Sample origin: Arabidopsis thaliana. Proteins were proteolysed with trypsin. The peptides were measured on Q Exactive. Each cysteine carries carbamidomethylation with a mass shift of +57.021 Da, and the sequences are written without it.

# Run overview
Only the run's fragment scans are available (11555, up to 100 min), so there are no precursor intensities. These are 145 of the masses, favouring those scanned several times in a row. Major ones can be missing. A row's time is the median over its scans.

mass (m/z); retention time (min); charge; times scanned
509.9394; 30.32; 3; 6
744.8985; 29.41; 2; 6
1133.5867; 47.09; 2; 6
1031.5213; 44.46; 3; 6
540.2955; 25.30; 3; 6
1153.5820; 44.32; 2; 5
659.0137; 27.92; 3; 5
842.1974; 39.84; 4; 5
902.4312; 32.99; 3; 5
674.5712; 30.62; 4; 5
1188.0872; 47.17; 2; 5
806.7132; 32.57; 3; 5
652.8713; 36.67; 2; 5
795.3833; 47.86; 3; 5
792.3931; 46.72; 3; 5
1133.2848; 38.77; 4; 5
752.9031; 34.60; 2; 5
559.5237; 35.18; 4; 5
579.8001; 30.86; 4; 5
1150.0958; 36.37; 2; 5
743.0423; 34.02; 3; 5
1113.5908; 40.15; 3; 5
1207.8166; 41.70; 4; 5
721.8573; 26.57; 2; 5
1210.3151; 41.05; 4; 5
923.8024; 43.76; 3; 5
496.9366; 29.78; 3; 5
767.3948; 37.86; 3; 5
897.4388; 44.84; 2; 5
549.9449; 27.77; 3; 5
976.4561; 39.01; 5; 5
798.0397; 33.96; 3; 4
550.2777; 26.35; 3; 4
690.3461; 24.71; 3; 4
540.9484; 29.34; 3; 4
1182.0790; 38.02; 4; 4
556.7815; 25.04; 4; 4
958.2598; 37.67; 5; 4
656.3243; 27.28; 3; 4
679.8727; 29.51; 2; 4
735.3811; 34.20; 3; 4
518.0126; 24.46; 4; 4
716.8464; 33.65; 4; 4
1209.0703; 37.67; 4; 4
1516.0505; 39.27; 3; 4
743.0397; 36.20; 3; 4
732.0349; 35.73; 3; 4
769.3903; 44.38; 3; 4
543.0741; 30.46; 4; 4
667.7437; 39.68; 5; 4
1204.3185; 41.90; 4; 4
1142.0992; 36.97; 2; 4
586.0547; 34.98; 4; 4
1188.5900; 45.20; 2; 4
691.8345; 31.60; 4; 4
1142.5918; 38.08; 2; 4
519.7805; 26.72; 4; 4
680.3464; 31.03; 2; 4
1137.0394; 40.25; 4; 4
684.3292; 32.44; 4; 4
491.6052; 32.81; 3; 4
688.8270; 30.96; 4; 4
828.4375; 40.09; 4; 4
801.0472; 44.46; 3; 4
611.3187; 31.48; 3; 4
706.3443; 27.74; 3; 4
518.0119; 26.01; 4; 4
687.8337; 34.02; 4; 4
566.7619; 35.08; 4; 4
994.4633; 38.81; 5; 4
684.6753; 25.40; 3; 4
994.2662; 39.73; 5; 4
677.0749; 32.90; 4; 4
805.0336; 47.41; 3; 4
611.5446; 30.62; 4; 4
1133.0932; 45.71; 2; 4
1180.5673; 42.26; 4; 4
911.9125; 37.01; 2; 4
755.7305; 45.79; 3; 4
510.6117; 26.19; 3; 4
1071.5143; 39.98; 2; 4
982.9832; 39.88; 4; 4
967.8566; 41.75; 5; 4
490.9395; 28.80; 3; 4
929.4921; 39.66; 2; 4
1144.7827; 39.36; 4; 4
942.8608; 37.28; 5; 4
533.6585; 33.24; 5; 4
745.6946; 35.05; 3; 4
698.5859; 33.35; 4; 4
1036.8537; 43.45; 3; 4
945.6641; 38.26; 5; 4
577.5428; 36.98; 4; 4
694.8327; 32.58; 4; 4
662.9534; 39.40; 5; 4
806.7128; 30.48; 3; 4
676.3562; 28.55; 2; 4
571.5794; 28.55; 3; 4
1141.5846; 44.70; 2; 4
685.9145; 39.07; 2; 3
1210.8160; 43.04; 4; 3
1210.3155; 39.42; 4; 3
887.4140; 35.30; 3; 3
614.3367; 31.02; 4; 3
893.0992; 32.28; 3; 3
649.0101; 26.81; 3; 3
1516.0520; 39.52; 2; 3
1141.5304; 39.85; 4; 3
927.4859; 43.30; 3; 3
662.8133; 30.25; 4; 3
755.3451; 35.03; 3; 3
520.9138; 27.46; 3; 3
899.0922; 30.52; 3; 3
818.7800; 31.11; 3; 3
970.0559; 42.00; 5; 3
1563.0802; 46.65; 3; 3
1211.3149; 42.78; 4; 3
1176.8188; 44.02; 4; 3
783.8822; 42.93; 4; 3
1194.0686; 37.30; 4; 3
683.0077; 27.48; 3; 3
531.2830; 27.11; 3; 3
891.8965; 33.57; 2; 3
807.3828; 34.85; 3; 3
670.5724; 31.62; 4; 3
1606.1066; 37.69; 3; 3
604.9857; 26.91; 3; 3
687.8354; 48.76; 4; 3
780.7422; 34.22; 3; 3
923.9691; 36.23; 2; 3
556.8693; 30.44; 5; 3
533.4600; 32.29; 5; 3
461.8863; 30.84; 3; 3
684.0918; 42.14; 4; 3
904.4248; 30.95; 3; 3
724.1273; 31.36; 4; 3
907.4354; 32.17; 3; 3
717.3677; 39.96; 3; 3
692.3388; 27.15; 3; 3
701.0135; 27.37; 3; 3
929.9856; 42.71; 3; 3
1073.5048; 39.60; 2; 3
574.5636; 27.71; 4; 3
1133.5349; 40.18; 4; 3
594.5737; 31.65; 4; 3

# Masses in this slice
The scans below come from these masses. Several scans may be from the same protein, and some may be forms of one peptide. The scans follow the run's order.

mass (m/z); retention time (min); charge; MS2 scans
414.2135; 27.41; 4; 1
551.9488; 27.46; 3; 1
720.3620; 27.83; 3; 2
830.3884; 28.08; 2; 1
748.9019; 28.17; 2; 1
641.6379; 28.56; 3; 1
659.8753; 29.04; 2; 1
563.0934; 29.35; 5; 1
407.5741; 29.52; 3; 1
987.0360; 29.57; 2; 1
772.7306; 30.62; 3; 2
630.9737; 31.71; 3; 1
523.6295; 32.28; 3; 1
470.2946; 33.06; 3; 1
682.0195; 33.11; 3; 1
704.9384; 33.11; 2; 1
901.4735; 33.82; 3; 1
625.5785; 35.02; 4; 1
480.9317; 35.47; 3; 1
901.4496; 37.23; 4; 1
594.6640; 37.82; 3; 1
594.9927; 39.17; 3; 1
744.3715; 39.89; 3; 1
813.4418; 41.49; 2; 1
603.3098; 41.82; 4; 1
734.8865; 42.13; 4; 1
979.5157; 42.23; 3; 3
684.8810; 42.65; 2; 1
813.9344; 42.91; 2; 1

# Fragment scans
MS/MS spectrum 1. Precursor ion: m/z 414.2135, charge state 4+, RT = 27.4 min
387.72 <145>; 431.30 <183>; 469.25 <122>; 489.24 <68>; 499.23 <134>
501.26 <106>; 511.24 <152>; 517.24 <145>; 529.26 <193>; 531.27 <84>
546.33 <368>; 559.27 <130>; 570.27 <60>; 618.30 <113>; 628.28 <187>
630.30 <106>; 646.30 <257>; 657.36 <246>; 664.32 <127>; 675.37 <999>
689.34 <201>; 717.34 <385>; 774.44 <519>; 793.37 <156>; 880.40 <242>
Sequence: SERWSAYVEDGKVK, very strong, 99%
Peak labels:
675.37: y6
774.44: y7
717.34: b6
546.33: y5
646.30: b5
657.36: y6-H2O
880.40: b7
689.34: a6
628.28: b5-H2O
431.30: y4
387.72: y7²⁺
559.27: b4
469.25: y8²⁺
618.30: a5
531.27: a4

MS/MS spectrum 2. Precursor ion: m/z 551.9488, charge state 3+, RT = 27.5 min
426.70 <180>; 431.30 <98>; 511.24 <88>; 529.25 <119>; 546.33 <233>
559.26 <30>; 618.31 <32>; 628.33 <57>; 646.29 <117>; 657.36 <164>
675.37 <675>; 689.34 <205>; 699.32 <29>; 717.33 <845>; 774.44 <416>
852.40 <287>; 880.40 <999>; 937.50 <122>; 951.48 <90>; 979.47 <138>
Same neutral mass as scan 1, at another charge and at about the same time. Shared peaks include that scan's b4, b5, b6, b7, y4, y5, y6 and y7.
Sequence: SERWSAYVEDGKVK, very strong, 99%
Peak labels:
880.40: b7
717.33: b6
675.37: y6
774.44: y7
852.40: a7
546.33: y5
689.34: a6
657.36: y6-H2O
979.47: b8
937.50: y8
646.29: b5
431.30: y4
951.48: a8
559.26: b4
699.32: b6-H2O

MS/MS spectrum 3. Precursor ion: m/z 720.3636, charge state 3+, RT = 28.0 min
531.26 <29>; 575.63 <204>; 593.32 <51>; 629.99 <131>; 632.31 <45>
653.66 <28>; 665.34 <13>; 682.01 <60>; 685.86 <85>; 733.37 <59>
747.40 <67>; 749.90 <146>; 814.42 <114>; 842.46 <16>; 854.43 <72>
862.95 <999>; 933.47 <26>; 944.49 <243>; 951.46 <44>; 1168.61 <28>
Sequence: DGVYPEKANPGREGVGLNMR, strong, 90%
Peak labels:
862.95: y16²⁺
944.49: y17²⁺
749.90: y14²⁺
629.99: y17³⁺
814.42: y15²⁺
685.86: y13²⁺
854.43: y16-NH3²⁺
593.32: y11²⁺
1168.61: y11-NH3

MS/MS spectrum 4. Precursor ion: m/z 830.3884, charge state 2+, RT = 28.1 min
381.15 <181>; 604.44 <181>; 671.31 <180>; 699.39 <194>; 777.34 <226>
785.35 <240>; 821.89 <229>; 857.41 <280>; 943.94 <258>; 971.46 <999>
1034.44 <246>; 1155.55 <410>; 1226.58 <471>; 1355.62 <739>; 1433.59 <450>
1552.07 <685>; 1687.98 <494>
Sequence: SVGTFVHENPSAENTA, strong, 90%
Peak labels:
971.46: b9
1355.62: b13
1226.58: b12
1155.55: b11
857.41: b8
785.35: y8-H2O
777.34: b15-NH3²⁺

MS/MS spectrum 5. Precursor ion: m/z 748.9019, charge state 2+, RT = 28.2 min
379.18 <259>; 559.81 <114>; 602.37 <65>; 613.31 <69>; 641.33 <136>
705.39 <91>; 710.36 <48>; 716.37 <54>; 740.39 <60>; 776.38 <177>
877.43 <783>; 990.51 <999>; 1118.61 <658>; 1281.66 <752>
Sequence: SKYKITYQFYR, very strong, 99%
Peak labels:
990.51: y7
877.43: y6
1281.66: y9
1118.61: y8
776.38: y5
641.33: y9²⁺
559.81: y8²⁺
705.39: y10²⁺
613.31: y4
602.37: b5-H2O
740.39: p-NH3²⁺

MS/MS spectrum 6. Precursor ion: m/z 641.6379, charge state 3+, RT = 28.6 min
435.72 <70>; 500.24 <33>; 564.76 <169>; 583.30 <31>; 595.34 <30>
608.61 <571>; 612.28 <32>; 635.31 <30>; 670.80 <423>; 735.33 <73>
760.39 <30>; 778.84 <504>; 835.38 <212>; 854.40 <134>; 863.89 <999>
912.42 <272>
Sequence: VPGLSEPDEEGW[+31.9898]RTYR, strong, 85%
Peak labels:
863.89: y14²⁺
608.61: y15³⁺
778.84: y12²⁺
670.80: y10²⁺
912.42: y15²⁺
835.38: y13²⁺
564.76: y8²⁺
735.33: y11²⁺
435.72: y6²⁺
500.24: y7²⁺
583.30: b6

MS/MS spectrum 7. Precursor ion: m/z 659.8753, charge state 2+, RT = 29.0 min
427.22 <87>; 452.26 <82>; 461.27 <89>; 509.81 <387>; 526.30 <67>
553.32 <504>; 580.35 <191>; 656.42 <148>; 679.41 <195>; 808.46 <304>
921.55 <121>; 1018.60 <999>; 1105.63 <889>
Sequence: NVSPIEVKFTGK, very strong, 99%
Peak labels:
1018.60: y9
1105.63: y10
553.32: y10²⁺
509.81: y9²⁺
808.46: y7
679.41: y6
580.35: y5
921.55: y8
461.27: y8²⁺
427.22: SPIE internal
452.26: y4

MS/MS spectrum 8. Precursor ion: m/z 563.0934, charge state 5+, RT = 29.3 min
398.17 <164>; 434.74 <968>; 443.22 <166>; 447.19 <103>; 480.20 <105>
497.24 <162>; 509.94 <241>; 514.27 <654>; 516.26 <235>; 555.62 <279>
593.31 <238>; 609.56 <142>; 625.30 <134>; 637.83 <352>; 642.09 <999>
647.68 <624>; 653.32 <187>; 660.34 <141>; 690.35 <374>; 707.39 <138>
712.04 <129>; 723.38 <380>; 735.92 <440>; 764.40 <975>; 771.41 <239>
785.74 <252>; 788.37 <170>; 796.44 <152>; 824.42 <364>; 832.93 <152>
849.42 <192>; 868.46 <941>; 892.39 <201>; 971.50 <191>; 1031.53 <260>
Sequence: VFPNGEVQYLHPKDGVYPEKANPGR, strong, 90%
Peak labels:
764.40: y14²⁺
434.74: y8²⁺
868.46: y8
514.27: y5
647.68: y17³⁺
723.38: y19³⁺
690.35: y18³⁺
824.42: y15-NH3²⁺
555.62: y15³⁺
1031.53: y9
509.94: y14³⁺
771.41: y7
593.31: y16³⁺
516.26: y9²⁺
497.24: b5-H2O
832.93: y15²⁺
625.30: PNGEVQ internal

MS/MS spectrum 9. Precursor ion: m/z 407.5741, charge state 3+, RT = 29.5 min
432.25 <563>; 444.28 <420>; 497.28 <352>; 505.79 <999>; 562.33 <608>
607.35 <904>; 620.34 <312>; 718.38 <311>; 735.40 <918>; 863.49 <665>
Sequence: PIFKQYSLPK, very strong, 99%
Peak labels:
505.79: y8²⁺
735.40: y6
607.35: y5
863.49: y7
562.33: y9²⁺
432.25: y7²⁺
444.28: y4
497.28: y8-NH3²⁺
718.38: y6-NH3

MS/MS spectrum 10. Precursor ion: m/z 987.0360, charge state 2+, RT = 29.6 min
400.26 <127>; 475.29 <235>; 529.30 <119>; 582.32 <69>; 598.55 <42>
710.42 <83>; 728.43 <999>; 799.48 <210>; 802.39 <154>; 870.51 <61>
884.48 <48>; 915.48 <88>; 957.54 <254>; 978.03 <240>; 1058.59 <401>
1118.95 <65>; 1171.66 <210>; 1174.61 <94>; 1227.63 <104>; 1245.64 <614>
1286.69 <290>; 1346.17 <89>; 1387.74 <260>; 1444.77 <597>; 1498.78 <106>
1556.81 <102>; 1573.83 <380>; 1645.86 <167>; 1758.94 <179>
Sequence: SKLAEGTDITSAAPGVSLQK, very strong, 99%
Peak labels:
728.43: y7
1245.64: b13
1444.77: y15
1058.59: y11
1573.83: y16
1286.69: y13
1387.74: y14
957.54: y10
978.03: p-H2O²⁺
475.29: y4
1171.66: y12
799.48: y8
802.39: b8
400.26: b4
529.30: b5
1498.78: b16
1227.63: b13-H2O
1556.81: y16-NH3
1174.61: b12
915.48: b9
710.42: y7-H2O
870.51: y9

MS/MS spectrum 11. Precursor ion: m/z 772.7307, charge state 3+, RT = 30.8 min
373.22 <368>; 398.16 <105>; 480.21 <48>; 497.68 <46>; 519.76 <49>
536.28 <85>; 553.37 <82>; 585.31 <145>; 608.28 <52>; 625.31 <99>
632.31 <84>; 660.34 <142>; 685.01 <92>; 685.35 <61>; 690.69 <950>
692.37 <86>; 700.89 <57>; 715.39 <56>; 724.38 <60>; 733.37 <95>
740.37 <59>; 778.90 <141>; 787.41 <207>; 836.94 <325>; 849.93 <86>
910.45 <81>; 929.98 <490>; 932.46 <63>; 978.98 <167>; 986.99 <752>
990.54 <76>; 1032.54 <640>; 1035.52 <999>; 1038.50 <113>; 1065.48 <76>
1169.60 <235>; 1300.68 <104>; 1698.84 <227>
Sequence: VFPNGEVQYLHPKDGVYPEK, strong, 90%
Peak labels:
1035.52: y18²⁺
986.99: y17²⁺
1032.54: y9
929.98: y16²⁺
836.94: y14²⁺
1169.60: y10
787.41: y13²⁺
660.34: PKDGVY internal
778.90: y13-NH3²⁺
692.37: y6
536.28: y4

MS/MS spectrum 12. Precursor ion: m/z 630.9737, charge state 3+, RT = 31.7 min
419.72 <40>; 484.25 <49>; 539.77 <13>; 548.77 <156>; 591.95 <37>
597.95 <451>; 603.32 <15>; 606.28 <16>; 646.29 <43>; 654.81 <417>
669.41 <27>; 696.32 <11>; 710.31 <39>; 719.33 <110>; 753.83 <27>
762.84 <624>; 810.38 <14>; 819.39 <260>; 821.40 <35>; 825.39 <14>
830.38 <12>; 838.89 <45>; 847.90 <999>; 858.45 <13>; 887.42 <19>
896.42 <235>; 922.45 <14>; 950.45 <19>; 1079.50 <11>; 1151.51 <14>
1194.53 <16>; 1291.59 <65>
Against scan 6, the neutral mass is about 31.99 Da lighter. Moved by the same mass, divided by the ion's charge: scan 6's y6²⁺ to 419.72, y7²⁺ to 484.25, y8²⁺ to 548.77, y10²⁺ to 654.81, y11²⁺ to 719.33.
Sequence: VPGLSEPDEEGWRTYR, very strong, 99%
Peak labels:
847.90: y14²⁺
762.84: y12²⁺
597.95: y15³⁺
654.81: y10²⁺
819.39: y13²⁺
896.42: y15²⁺
548.77: y8²⁺
719.33: y11²⁺
1291.59: y10-NH3
484.25: y7²⁺
838.89: y14-H2O²⁺
646.29: y10-NH3²⁺
419.72: y6²⁺
753.83: y12-H2O²⁺
950.45: y7-NH3
887.42: y15-H2O²⁺
606.28: y9²⁺
1194.53: y9-NH3
810.38: y13-H2O²⁺
1079.50: y8-NH3

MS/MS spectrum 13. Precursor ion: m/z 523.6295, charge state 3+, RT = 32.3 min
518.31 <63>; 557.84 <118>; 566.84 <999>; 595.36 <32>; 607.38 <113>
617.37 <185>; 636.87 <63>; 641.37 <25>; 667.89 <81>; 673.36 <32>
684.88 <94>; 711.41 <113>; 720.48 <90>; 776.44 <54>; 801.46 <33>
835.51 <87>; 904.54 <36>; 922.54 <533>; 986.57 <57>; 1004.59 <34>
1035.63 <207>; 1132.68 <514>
Sequence: FSTTPLSDIFKGKK, very strong, 99%
Peak labels:
566.84: y10²⁺
922.54: y8
1132.68: y10
1035.63: y9
617.37: y11²⁺
557.84: y10-H2O²⁺
711.41: y13²⁺
720.48: y6
835.51: y7
667.89: y12²⁺
518.31: y9²⁺
904.54: y8-H2O
673.36: PLSDIF internal

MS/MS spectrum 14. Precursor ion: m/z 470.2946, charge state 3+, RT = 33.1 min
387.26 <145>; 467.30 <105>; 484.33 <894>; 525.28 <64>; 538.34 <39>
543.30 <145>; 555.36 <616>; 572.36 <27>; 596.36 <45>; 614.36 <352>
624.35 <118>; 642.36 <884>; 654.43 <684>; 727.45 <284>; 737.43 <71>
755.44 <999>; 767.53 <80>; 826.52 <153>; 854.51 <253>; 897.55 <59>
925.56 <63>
Sequence: EGRLSVIVAPVLR, very strong, 99%
Peak labels:
755.44: b7
484.33: y4
642.36: b6
654.43: y6
555.36: y5
614.36: a6
727.45: a7
854.51: b8
826.52: a8
624.35: b6-H2O
467.30: y4-NH3
737.43: b7-H2O
525.28: b5-H2O
925.56: b9
897.55: a9
538.34: y5-NH3

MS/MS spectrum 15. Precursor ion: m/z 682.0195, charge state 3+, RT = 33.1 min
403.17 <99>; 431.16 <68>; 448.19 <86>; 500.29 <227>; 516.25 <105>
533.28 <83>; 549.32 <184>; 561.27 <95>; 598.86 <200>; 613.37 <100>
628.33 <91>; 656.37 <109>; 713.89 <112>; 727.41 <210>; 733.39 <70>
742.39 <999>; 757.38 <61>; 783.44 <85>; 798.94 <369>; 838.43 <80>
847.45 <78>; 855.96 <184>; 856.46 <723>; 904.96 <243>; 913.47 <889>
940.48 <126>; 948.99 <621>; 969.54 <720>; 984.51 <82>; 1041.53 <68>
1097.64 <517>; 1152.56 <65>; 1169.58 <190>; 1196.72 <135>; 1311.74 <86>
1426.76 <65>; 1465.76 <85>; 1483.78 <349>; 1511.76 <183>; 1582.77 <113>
Sequence: FADNLGDDVKIENIGQPAK, very strong, 99%
Peak labels:
742.39: y14²⁺
913.47: y17²⁺
856.46: y8
969.54: y9
948.99: y18²⁺
1097.64: y10
798.94: y15²⁺
1483.78: y14
904.96: b17-H2O²⁺
500.29: y5
727.41: y7
598.86: y11²⁺
549.32: y10²⁺
855.96: y16²⁺
713.89: y13²⁺
656.37: y12²⁺
613.37: y6
561.27: b5
448.19: b4
1311.74: y12
1465.76: y14-H2O
533.28: a5
847.45: y16-NH3²⁺
733.39: y14-H2O²⁺
431.16: b4-NH3
1426.76: y13

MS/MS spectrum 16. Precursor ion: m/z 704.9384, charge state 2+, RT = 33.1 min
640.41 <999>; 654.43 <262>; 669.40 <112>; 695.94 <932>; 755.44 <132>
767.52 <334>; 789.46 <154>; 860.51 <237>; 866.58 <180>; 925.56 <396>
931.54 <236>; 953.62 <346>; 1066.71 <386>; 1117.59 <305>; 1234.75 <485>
Same neutral mass as scan 14, in a different charge state and at about the same time. Shared peaks include scan 14's b7, b9 and y6.
Sequence: EGRLSVIVAPVLR, very strong, 99%
Peak labels:
640.41: y12²⁺
695.94: p-H2O²⁺
1234.75: b12
925.56: b9
1066.71: y10
953.62: y9
767.52: y7
654.43: y6
866.58: y8
755.44: b7

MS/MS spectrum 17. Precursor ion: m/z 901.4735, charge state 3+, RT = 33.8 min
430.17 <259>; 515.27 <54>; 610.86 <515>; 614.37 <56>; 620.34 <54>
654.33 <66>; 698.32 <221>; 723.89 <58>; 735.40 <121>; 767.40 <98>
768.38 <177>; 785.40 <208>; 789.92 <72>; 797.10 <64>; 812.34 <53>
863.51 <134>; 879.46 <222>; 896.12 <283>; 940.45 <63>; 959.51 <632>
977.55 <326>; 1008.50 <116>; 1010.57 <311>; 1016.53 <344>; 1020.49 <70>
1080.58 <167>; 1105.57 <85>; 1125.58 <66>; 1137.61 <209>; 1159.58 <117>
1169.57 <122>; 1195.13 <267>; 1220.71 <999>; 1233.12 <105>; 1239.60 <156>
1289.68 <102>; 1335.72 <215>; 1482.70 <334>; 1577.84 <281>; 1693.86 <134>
Sequence: WQDIKNPGSVNQDPIFKQYSLPK, very strong, 99%
Peak labels:
1220.71: y10
959.51: y17²⁺
610.86: y10²⁺
1016.53: y18²⁺
1482.70: b13
1010.57: y8
1577.84: y13
430.17: b3
1335.72: y11
785.40: b6
768.38: b6-NH3
1080.58: y19²⁺
1239.60: b11
863.51: y7
735.40: y6
1008.50: b9-H2O
767.40: b6-H2O
654.33: b5-NH3
1125.58: b10
723.89: y12-NH3²⁺
614.37: PIFKQ internal

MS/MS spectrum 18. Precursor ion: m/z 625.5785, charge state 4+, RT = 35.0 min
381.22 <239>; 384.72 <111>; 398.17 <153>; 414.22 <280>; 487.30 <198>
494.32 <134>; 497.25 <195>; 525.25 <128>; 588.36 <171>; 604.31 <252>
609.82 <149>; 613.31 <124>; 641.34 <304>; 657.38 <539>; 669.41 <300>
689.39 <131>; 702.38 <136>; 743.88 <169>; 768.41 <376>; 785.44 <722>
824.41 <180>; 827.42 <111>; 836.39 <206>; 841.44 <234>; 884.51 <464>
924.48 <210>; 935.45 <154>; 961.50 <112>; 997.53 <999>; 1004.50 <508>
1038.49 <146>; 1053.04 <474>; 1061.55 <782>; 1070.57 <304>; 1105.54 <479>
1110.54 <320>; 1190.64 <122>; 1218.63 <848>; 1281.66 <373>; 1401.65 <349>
Sequence: ITYQFYRVFPNGEVQYLHPK, very strong, 99%
Peak labels:
997.53: y16²⁺
1218.63: b9
1061.55: y17²⁺
785.44: y6
657.38: y5
1053.04: y17-NH3²⁺
884.51: y7
768.41: y6-NH3
1281.66: y11
641.34: y11²⁺
1070.57: y9
381.22: y3
743.88: b12²⁺
398.17: PNGE internal
609.82: b9²⁺
494.32: y4
1190.64: a9

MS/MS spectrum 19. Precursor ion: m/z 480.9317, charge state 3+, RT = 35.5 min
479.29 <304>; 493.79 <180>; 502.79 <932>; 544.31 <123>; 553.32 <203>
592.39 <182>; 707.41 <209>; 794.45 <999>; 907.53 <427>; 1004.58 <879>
Compared with scan 13, this peptide measures about 128.09 Da lighter. Shifted by that mass: scan 13's y6 to 592.39 (y5 here), y7 to 707.41 (y6 here), y8 to 794.45 (y7 here), y9 to 907.53 (y8 here), y10 to 1004.58 (y9 here).
Sequence: FSTTPLSDIFKGK, very strong, 99%
Peak labels:
794.45: y7
502.79: y9²⁺
1004.58: y9
907.53: y8
479.29: y4
707.41: y6
553.32: y10²⁺
592.39: y5
493.79: y9-H2O²⁺
544.31: y10-H2O²⁺

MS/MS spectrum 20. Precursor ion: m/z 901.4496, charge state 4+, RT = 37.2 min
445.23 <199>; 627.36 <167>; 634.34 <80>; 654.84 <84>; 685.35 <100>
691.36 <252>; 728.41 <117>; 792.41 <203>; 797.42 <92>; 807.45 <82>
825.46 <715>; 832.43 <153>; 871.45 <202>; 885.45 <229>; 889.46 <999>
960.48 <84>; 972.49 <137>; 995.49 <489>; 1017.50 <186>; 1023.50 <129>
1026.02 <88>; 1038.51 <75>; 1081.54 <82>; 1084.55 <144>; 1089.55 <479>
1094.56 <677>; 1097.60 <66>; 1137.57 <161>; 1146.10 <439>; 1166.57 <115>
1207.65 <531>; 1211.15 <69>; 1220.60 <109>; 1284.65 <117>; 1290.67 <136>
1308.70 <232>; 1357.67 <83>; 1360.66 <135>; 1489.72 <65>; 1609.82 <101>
Sequence: KAQVEEFYVITWNSPKEQIFEM[+15.9949]PTGGAAIM[+15.9949]R, strong, 90%
Peak labels:
889.46: y9
825.46: y9-CH4SO
1094.56: b9
1207.65: b10
995.49: b8
1089.55: b18²⁺
1146.10: b19²⁺
691.36: y7
1308.70: b11
885.45: p-CH4SO⁴⁺
792.41: y8
871.45: y9-H2O
445.23: y9²⁺
627.36: y7-CH4SO
1137.57: b19-NH3²⁺
832.43: b7
1290.67: b11-H2O
728.41: y8-CH4SO
685.35: b6
654.84: b11²⁺
1357.67: b22²⁺
634.34: y6

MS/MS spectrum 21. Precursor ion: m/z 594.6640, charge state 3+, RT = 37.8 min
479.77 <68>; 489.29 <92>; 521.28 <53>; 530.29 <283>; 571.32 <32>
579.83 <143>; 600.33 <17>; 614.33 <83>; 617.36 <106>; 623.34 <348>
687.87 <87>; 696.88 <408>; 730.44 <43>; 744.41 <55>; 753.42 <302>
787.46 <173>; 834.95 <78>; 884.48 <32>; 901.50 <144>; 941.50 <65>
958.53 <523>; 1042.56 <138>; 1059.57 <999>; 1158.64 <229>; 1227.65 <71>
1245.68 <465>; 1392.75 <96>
Sequence: LYLFSVTGNGLQWKR, very strong, 99%
Peak labels:
1059.57: y9
958.53: y8
1245.68: y11
696.88: y12²⁺
623.34: y11²⁺
753.42: y13²⁺
530.29: y9²⁺
1158.64: y10
787.46: y6
901.50: y7
579.83: y10²⁺
1042.56: y9-NH3
617.36: y4
1392.75: y12
687.87: y12-H2O²⁺
614.33: y11-H2O²⁺
834.95: y14²⁺
1227.65: y11-H2O
479.77: y8²⁺
941.50: y8-NH3
744.41: y13-H2O²⁺
730.44: y5
571.32: y10-NH3²⁺
884.48: y7-NH3
600.33: y4-NH3

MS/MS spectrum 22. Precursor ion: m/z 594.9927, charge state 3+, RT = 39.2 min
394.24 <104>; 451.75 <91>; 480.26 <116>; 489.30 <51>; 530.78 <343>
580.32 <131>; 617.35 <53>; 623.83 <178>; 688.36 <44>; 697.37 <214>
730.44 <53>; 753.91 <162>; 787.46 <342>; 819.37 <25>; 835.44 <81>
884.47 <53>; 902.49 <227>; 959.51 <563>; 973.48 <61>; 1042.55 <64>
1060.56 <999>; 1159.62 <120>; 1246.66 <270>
Relative to scan 21, this peptide measures about 0.99 Da heavier. The peaks in common include that scan's y4, y5 and y6. Shifted by that mass, divided by the ion's charge: scan 21's y7 to 902.49, y8 to 959.51, y8²⁺ to 480.26, y9 to 1060.56, y9²⁺ to 530.78.
Sequence: LYLFSVTGN[+0.9840]GLQWKR, very strong, 99%
Peak labels:
1060.56: y9
959.51: y8
530.78: y9²⁺
787.46: y6
1246.66: y11
902.49: y7
697.37: y12²⁺
623.83: y11²⁺
753.91: y13²⁺
580.32: y10²⁺
1159.62: y10
480.26: y8²⁺
394.24: y6²⁺
451.75: y7²⁺
835.44: y14²⁺
1042.55: y9-H2O
730.44: y5
617.35: y4
489.30: y3
688.36: y12-H2O²⁺

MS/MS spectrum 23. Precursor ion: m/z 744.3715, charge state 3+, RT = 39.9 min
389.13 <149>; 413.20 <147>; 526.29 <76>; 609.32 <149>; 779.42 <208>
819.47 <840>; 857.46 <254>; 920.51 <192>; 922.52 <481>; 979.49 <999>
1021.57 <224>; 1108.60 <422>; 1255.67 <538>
Sequence: SWDEGVSSKFSTTPLSDIFK, strong, 90%
Peak labels:
979.49: y18²⁺
819.47: y7
1255.67: y11
1108.60: y10
857.46: y16²⁺
1021.57: y9
779.42: y14²⁺
920.51: y8
609.32: y5
413.20: PLSD internal
526.29: PLSDI internal

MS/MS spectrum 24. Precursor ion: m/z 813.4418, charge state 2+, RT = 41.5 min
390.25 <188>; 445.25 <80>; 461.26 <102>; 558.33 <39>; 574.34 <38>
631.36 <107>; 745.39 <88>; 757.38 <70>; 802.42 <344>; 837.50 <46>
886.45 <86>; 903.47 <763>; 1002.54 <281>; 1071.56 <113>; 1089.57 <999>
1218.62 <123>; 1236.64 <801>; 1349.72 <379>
Against scan 21, this peptide measures about 156.10 Da lighter. Shifted by that mass: that scan's y5 to 574.34 (y4 here), y6 to 631.36 (y5 here), y7 to 745.39 (y6 here), y8 to 802.42 (y7 here), y9 to 903.47 (y8 here).
Sequence: LYLFSVTGNGLQWK, very strong, 99%
Peak labels:
1089.57: y10
1236.64: y11
903.47: y8
1349.72: y12
802.42: y7
1002.54: y9
1218.62: y11-H2O
1071.56: y10-H2O
631.36: y5
745.39: y6
886.45: y8-NH3
574.34: y4

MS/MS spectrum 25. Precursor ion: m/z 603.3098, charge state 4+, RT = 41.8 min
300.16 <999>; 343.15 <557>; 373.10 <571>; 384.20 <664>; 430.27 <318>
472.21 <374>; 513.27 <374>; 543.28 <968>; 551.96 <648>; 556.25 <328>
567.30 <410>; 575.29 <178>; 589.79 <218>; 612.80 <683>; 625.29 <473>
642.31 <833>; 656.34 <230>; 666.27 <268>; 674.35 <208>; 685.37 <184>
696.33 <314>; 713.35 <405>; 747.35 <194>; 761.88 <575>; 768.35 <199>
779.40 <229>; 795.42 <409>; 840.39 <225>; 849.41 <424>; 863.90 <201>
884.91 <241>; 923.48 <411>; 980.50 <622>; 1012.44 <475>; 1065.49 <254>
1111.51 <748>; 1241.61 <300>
Sequence: AVNVEEAPSDFKVTGAEVILGQI plus an aluminium ion in place of three protons (+23.958 Da), site not determined, weak, 40%
Peak labels:
300.16: y3-NH3
642.31: b6
1012.44: b10
625.29: b6-NH3
923.48: y9
795.42: y7
713.35: b7
513.27: b5
472.21: NVEE internal
430.27: y4
696.33: b7-NH3
884.91: b17²⁺
674.35: PSDFKV internal
575.29: PSDFK internal

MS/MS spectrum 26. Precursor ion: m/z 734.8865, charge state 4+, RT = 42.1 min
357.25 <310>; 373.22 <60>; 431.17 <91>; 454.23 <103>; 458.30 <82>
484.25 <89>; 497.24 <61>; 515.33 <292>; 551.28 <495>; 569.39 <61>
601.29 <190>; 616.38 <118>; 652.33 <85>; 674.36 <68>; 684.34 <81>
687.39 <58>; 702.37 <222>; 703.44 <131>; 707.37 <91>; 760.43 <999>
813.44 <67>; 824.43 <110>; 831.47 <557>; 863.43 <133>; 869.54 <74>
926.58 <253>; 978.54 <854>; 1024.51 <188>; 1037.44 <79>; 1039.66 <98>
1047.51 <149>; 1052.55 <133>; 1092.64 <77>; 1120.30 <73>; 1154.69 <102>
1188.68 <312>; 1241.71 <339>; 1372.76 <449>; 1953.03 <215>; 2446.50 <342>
Sequence: EAPVGFTPPQLDPNTPSPIFAGSTGGLLR, strong, 90%
Peak labels:
760.43: y8
978.54: y10
831.47: y9
551.28: PPQLD internal
1372.76: y14
1188.68: y12
515.33: y5
601.29: b6
1024.51: b10
616.38: y6
454.23: b5
458.30: y4
684.34: b7-H2O
497.24: PNTPS internal

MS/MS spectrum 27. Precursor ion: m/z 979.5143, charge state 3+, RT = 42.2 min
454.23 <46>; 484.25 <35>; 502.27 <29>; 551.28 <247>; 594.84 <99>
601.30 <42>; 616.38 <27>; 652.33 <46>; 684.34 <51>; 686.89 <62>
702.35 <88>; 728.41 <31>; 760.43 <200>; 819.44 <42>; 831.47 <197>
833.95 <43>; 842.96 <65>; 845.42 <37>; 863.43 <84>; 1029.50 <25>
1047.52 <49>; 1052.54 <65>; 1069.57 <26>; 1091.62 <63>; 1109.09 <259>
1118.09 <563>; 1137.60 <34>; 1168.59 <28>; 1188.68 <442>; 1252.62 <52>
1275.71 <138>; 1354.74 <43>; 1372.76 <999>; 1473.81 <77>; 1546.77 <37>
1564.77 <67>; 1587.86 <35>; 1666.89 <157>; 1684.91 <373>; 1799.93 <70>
The same neutral mass as scan 26, in a different charge state and at about the same time. The peaks in common include scan 26's b5, b6, y6, y8, y9, y12 and y14.
Sequence: EAPVGFTPPQLDPNTPSPIFAGSTGGLLR, very strong, 99%
Peak labels:
1372.76: y14
1118.09: y22²⁺
1188.68: y12
1684.91: y17
1109.09: y22-H2O²⁺
551.28: PPQLD internal
760.43: y8
831.47: y9
1666.89: y17-H2O
1275.71: y13
594.84: y12²⁺
702.35: b7
1473.81: y15
1799.93: y18
1564.77: b15
842.96: y17²⁺
1091.62: y11
686.89: y14²⁺
1252.62: b12
684.34: b7-H2O
454.23: b5
833.95: y17-H2O²⁺
1354.74: y14-H2O
601.30: b6
1546.77: b15-H2O
1587.86: y16
1137.60: b11
728.41: y15-H2O²⁺
616.38: y6
1069.57: y21²⁺

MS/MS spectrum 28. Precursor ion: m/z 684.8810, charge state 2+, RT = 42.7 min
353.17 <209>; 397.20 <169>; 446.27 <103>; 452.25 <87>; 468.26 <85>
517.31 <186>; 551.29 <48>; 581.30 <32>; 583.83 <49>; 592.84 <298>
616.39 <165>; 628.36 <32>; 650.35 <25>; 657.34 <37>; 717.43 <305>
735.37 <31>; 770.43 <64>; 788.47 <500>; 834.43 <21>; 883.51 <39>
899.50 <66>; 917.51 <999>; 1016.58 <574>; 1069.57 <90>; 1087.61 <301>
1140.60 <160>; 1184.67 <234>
Sequence: [+42.0106]-AAPAVEATVASALR, very strong, 99%
Peak labels:
917.51: y9
1016.58: y10
788.47: y8
717.43: y7
1087.61: y11
592.84: y12²⁺
1184.67: y12
517.31: y5
616.39: y6
446.27: y4
452.25: b5
899.50: y9-H2O
583.83: y12-H2O²⁺
581.30: b6
628.36: y13²⁺
735.37: b8-H2O
834.43: b9-H2O

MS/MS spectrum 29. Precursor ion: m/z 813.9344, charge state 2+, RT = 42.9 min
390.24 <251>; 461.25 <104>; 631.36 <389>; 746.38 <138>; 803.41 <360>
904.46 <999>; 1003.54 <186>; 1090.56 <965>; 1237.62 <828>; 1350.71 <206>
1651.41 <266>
Compared with scan 24, this peptide measures about 0.99 Da heavier. Recurring here: scan 24's y5. Shifted by that mass: scan 24's y6 to 746.38, y7 to 803.41, y8 to 904.46, y10 to 1090.56, y11 to 1237.62.
Sequence: LYLFSVTGN[+0.9840]GLQWK, very strong, 99%
Peak labels:
904.46: y8
1090.56: y10
1237.62: y11
631.36: y5
803.41: y7
390.24: b3
1350.71: y12
746.38: y6
461.25: y3

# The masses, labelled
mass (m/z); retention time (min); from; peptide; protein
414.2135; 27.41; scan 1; SERWSAYVEDGKVK; PRXIIF
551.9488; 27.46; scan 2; SERWSAYVEDGKVK; PRXIIF
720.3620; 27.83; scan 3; DGVYPEKANPGREGVGLNMR; psaD1 (or a close relative)
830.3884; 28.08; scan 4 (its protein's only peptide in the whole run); SVGTFVHENPSAENTA; F4D11.190 (rests on one peptide)
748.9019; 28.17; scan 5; SKYKITYQFYR; psaD1 (or a close relative)
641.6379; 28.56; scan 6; VPGLSEPDEEGW[+31.9898]RTYR; PPD4
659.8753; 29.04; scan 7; NVSPIEVKFTGK; psaD1 (or a close relative)
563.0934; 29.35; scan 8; VFPNGEVQYLHPKDGVYPEKANPGR; psaD1 (or a close relative)
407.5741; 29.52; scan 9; PIFKQYSLPK; LHCA4
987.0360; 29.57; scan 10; SKLAEGTDITSAAPGVSLQK; PRXIIF
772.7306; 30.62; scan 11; VFPNGEVQYLHPKDGVYPEK; psaD1 (or a close relative)
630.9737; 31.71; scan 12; VPGLSEPDEEGWRTYR; PPD4
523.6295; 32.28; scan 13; FSTTPLSDIFKGKK; PRXIIF
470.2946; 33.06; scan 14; EGRLSVIVAPVLR; PPD4
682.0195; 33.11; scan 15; FADNLGDDVKIENIGQPAK; PPD4
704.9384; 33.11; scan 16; EGRLSVIVAPVLR; PPD4
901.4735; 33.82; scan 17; WQDIKNPGSVNQDPIFKQYSLPK; LHCA4
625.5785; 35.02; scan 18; ITYQFYRVFPNGEVQYLHPK; psaD1 (or a close relative)
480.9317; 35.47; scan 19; FSTTPLSDIFKGK; PRXIIF
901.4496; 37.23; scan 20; KAQVEEFYVITWNSPKEQIFEM[+15.9949]PTGGAAIM[+15.9949]R; psaD1 (or a close relative)
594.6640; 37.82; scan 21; LYLFSVTGNGLQWKR; PPD4
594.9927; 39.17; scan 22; LYLFSVTGN[+0.9840]GLQWKR; PPD4
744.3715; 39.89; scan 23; SWDEGVSSKFSTTPLSDIFK; PRXIIF
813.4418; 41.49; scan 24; LYLFSVTGNGLQWK; PPD4
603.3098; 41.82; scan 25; AVNVEEAPSDFKVTGAEVILGQI plus an aluminium ion in place of three protons (+23.958 Da), site not determined (only a guess); PRXIIF, if the peptide is right
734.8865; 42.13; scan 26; EAPVGFTPPQLDPNTPSPIFAGSTGGLLR; psaD1 (or a close relative)
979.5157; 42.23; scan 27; EAPVGFTPPQLDPNTPSPIFAGSTGGLLR; psaD1 (or a close relative)
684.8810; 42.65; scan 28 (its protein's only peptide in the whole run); [+42.0106]-AAPAVEATVASALR; F10M23.200 (rests on one peptide)
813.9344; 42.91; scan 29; LYLFSVTGN[+0.9840]GLQWK; PPD4

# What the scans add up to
- Scans 1, 2, 10, 13, 19 and 23: 5 peptides of Peroxiredoxin-2F, mitochondrial (PRXIIF, Q9M7T0). These scans cover residues 31-50, 53-75 and 165-178 of its 201 residues. Scan 25 may belong here too.
- Scans 3, 5, 7, 8, 11, 18, 20, 26 and 27: 8 peptides of Photosystem I reaction center subunit II-1, chloroplastic (psaD1, Q9S7H1). These scans cover residues 62-121, 144-187 and 192-203 of its 208 residues. Each could also come from a close relative.
- Scans 6, 12, 14, 15, 16, 21, 22, 24 and 29: 5 peptides of PsbP domain-containing protein 4, chloroplastic (PPD4, O49292). These scans cover residues 82-97, 148-179 and 231-245 of its 260 residues.
- Scans 9 and 17: 2 peptides of Chlorophyll a-b binding protein 4, chloroplastic (LHCA4, P27521). These scans cover residues 158-180 of its 251 residues.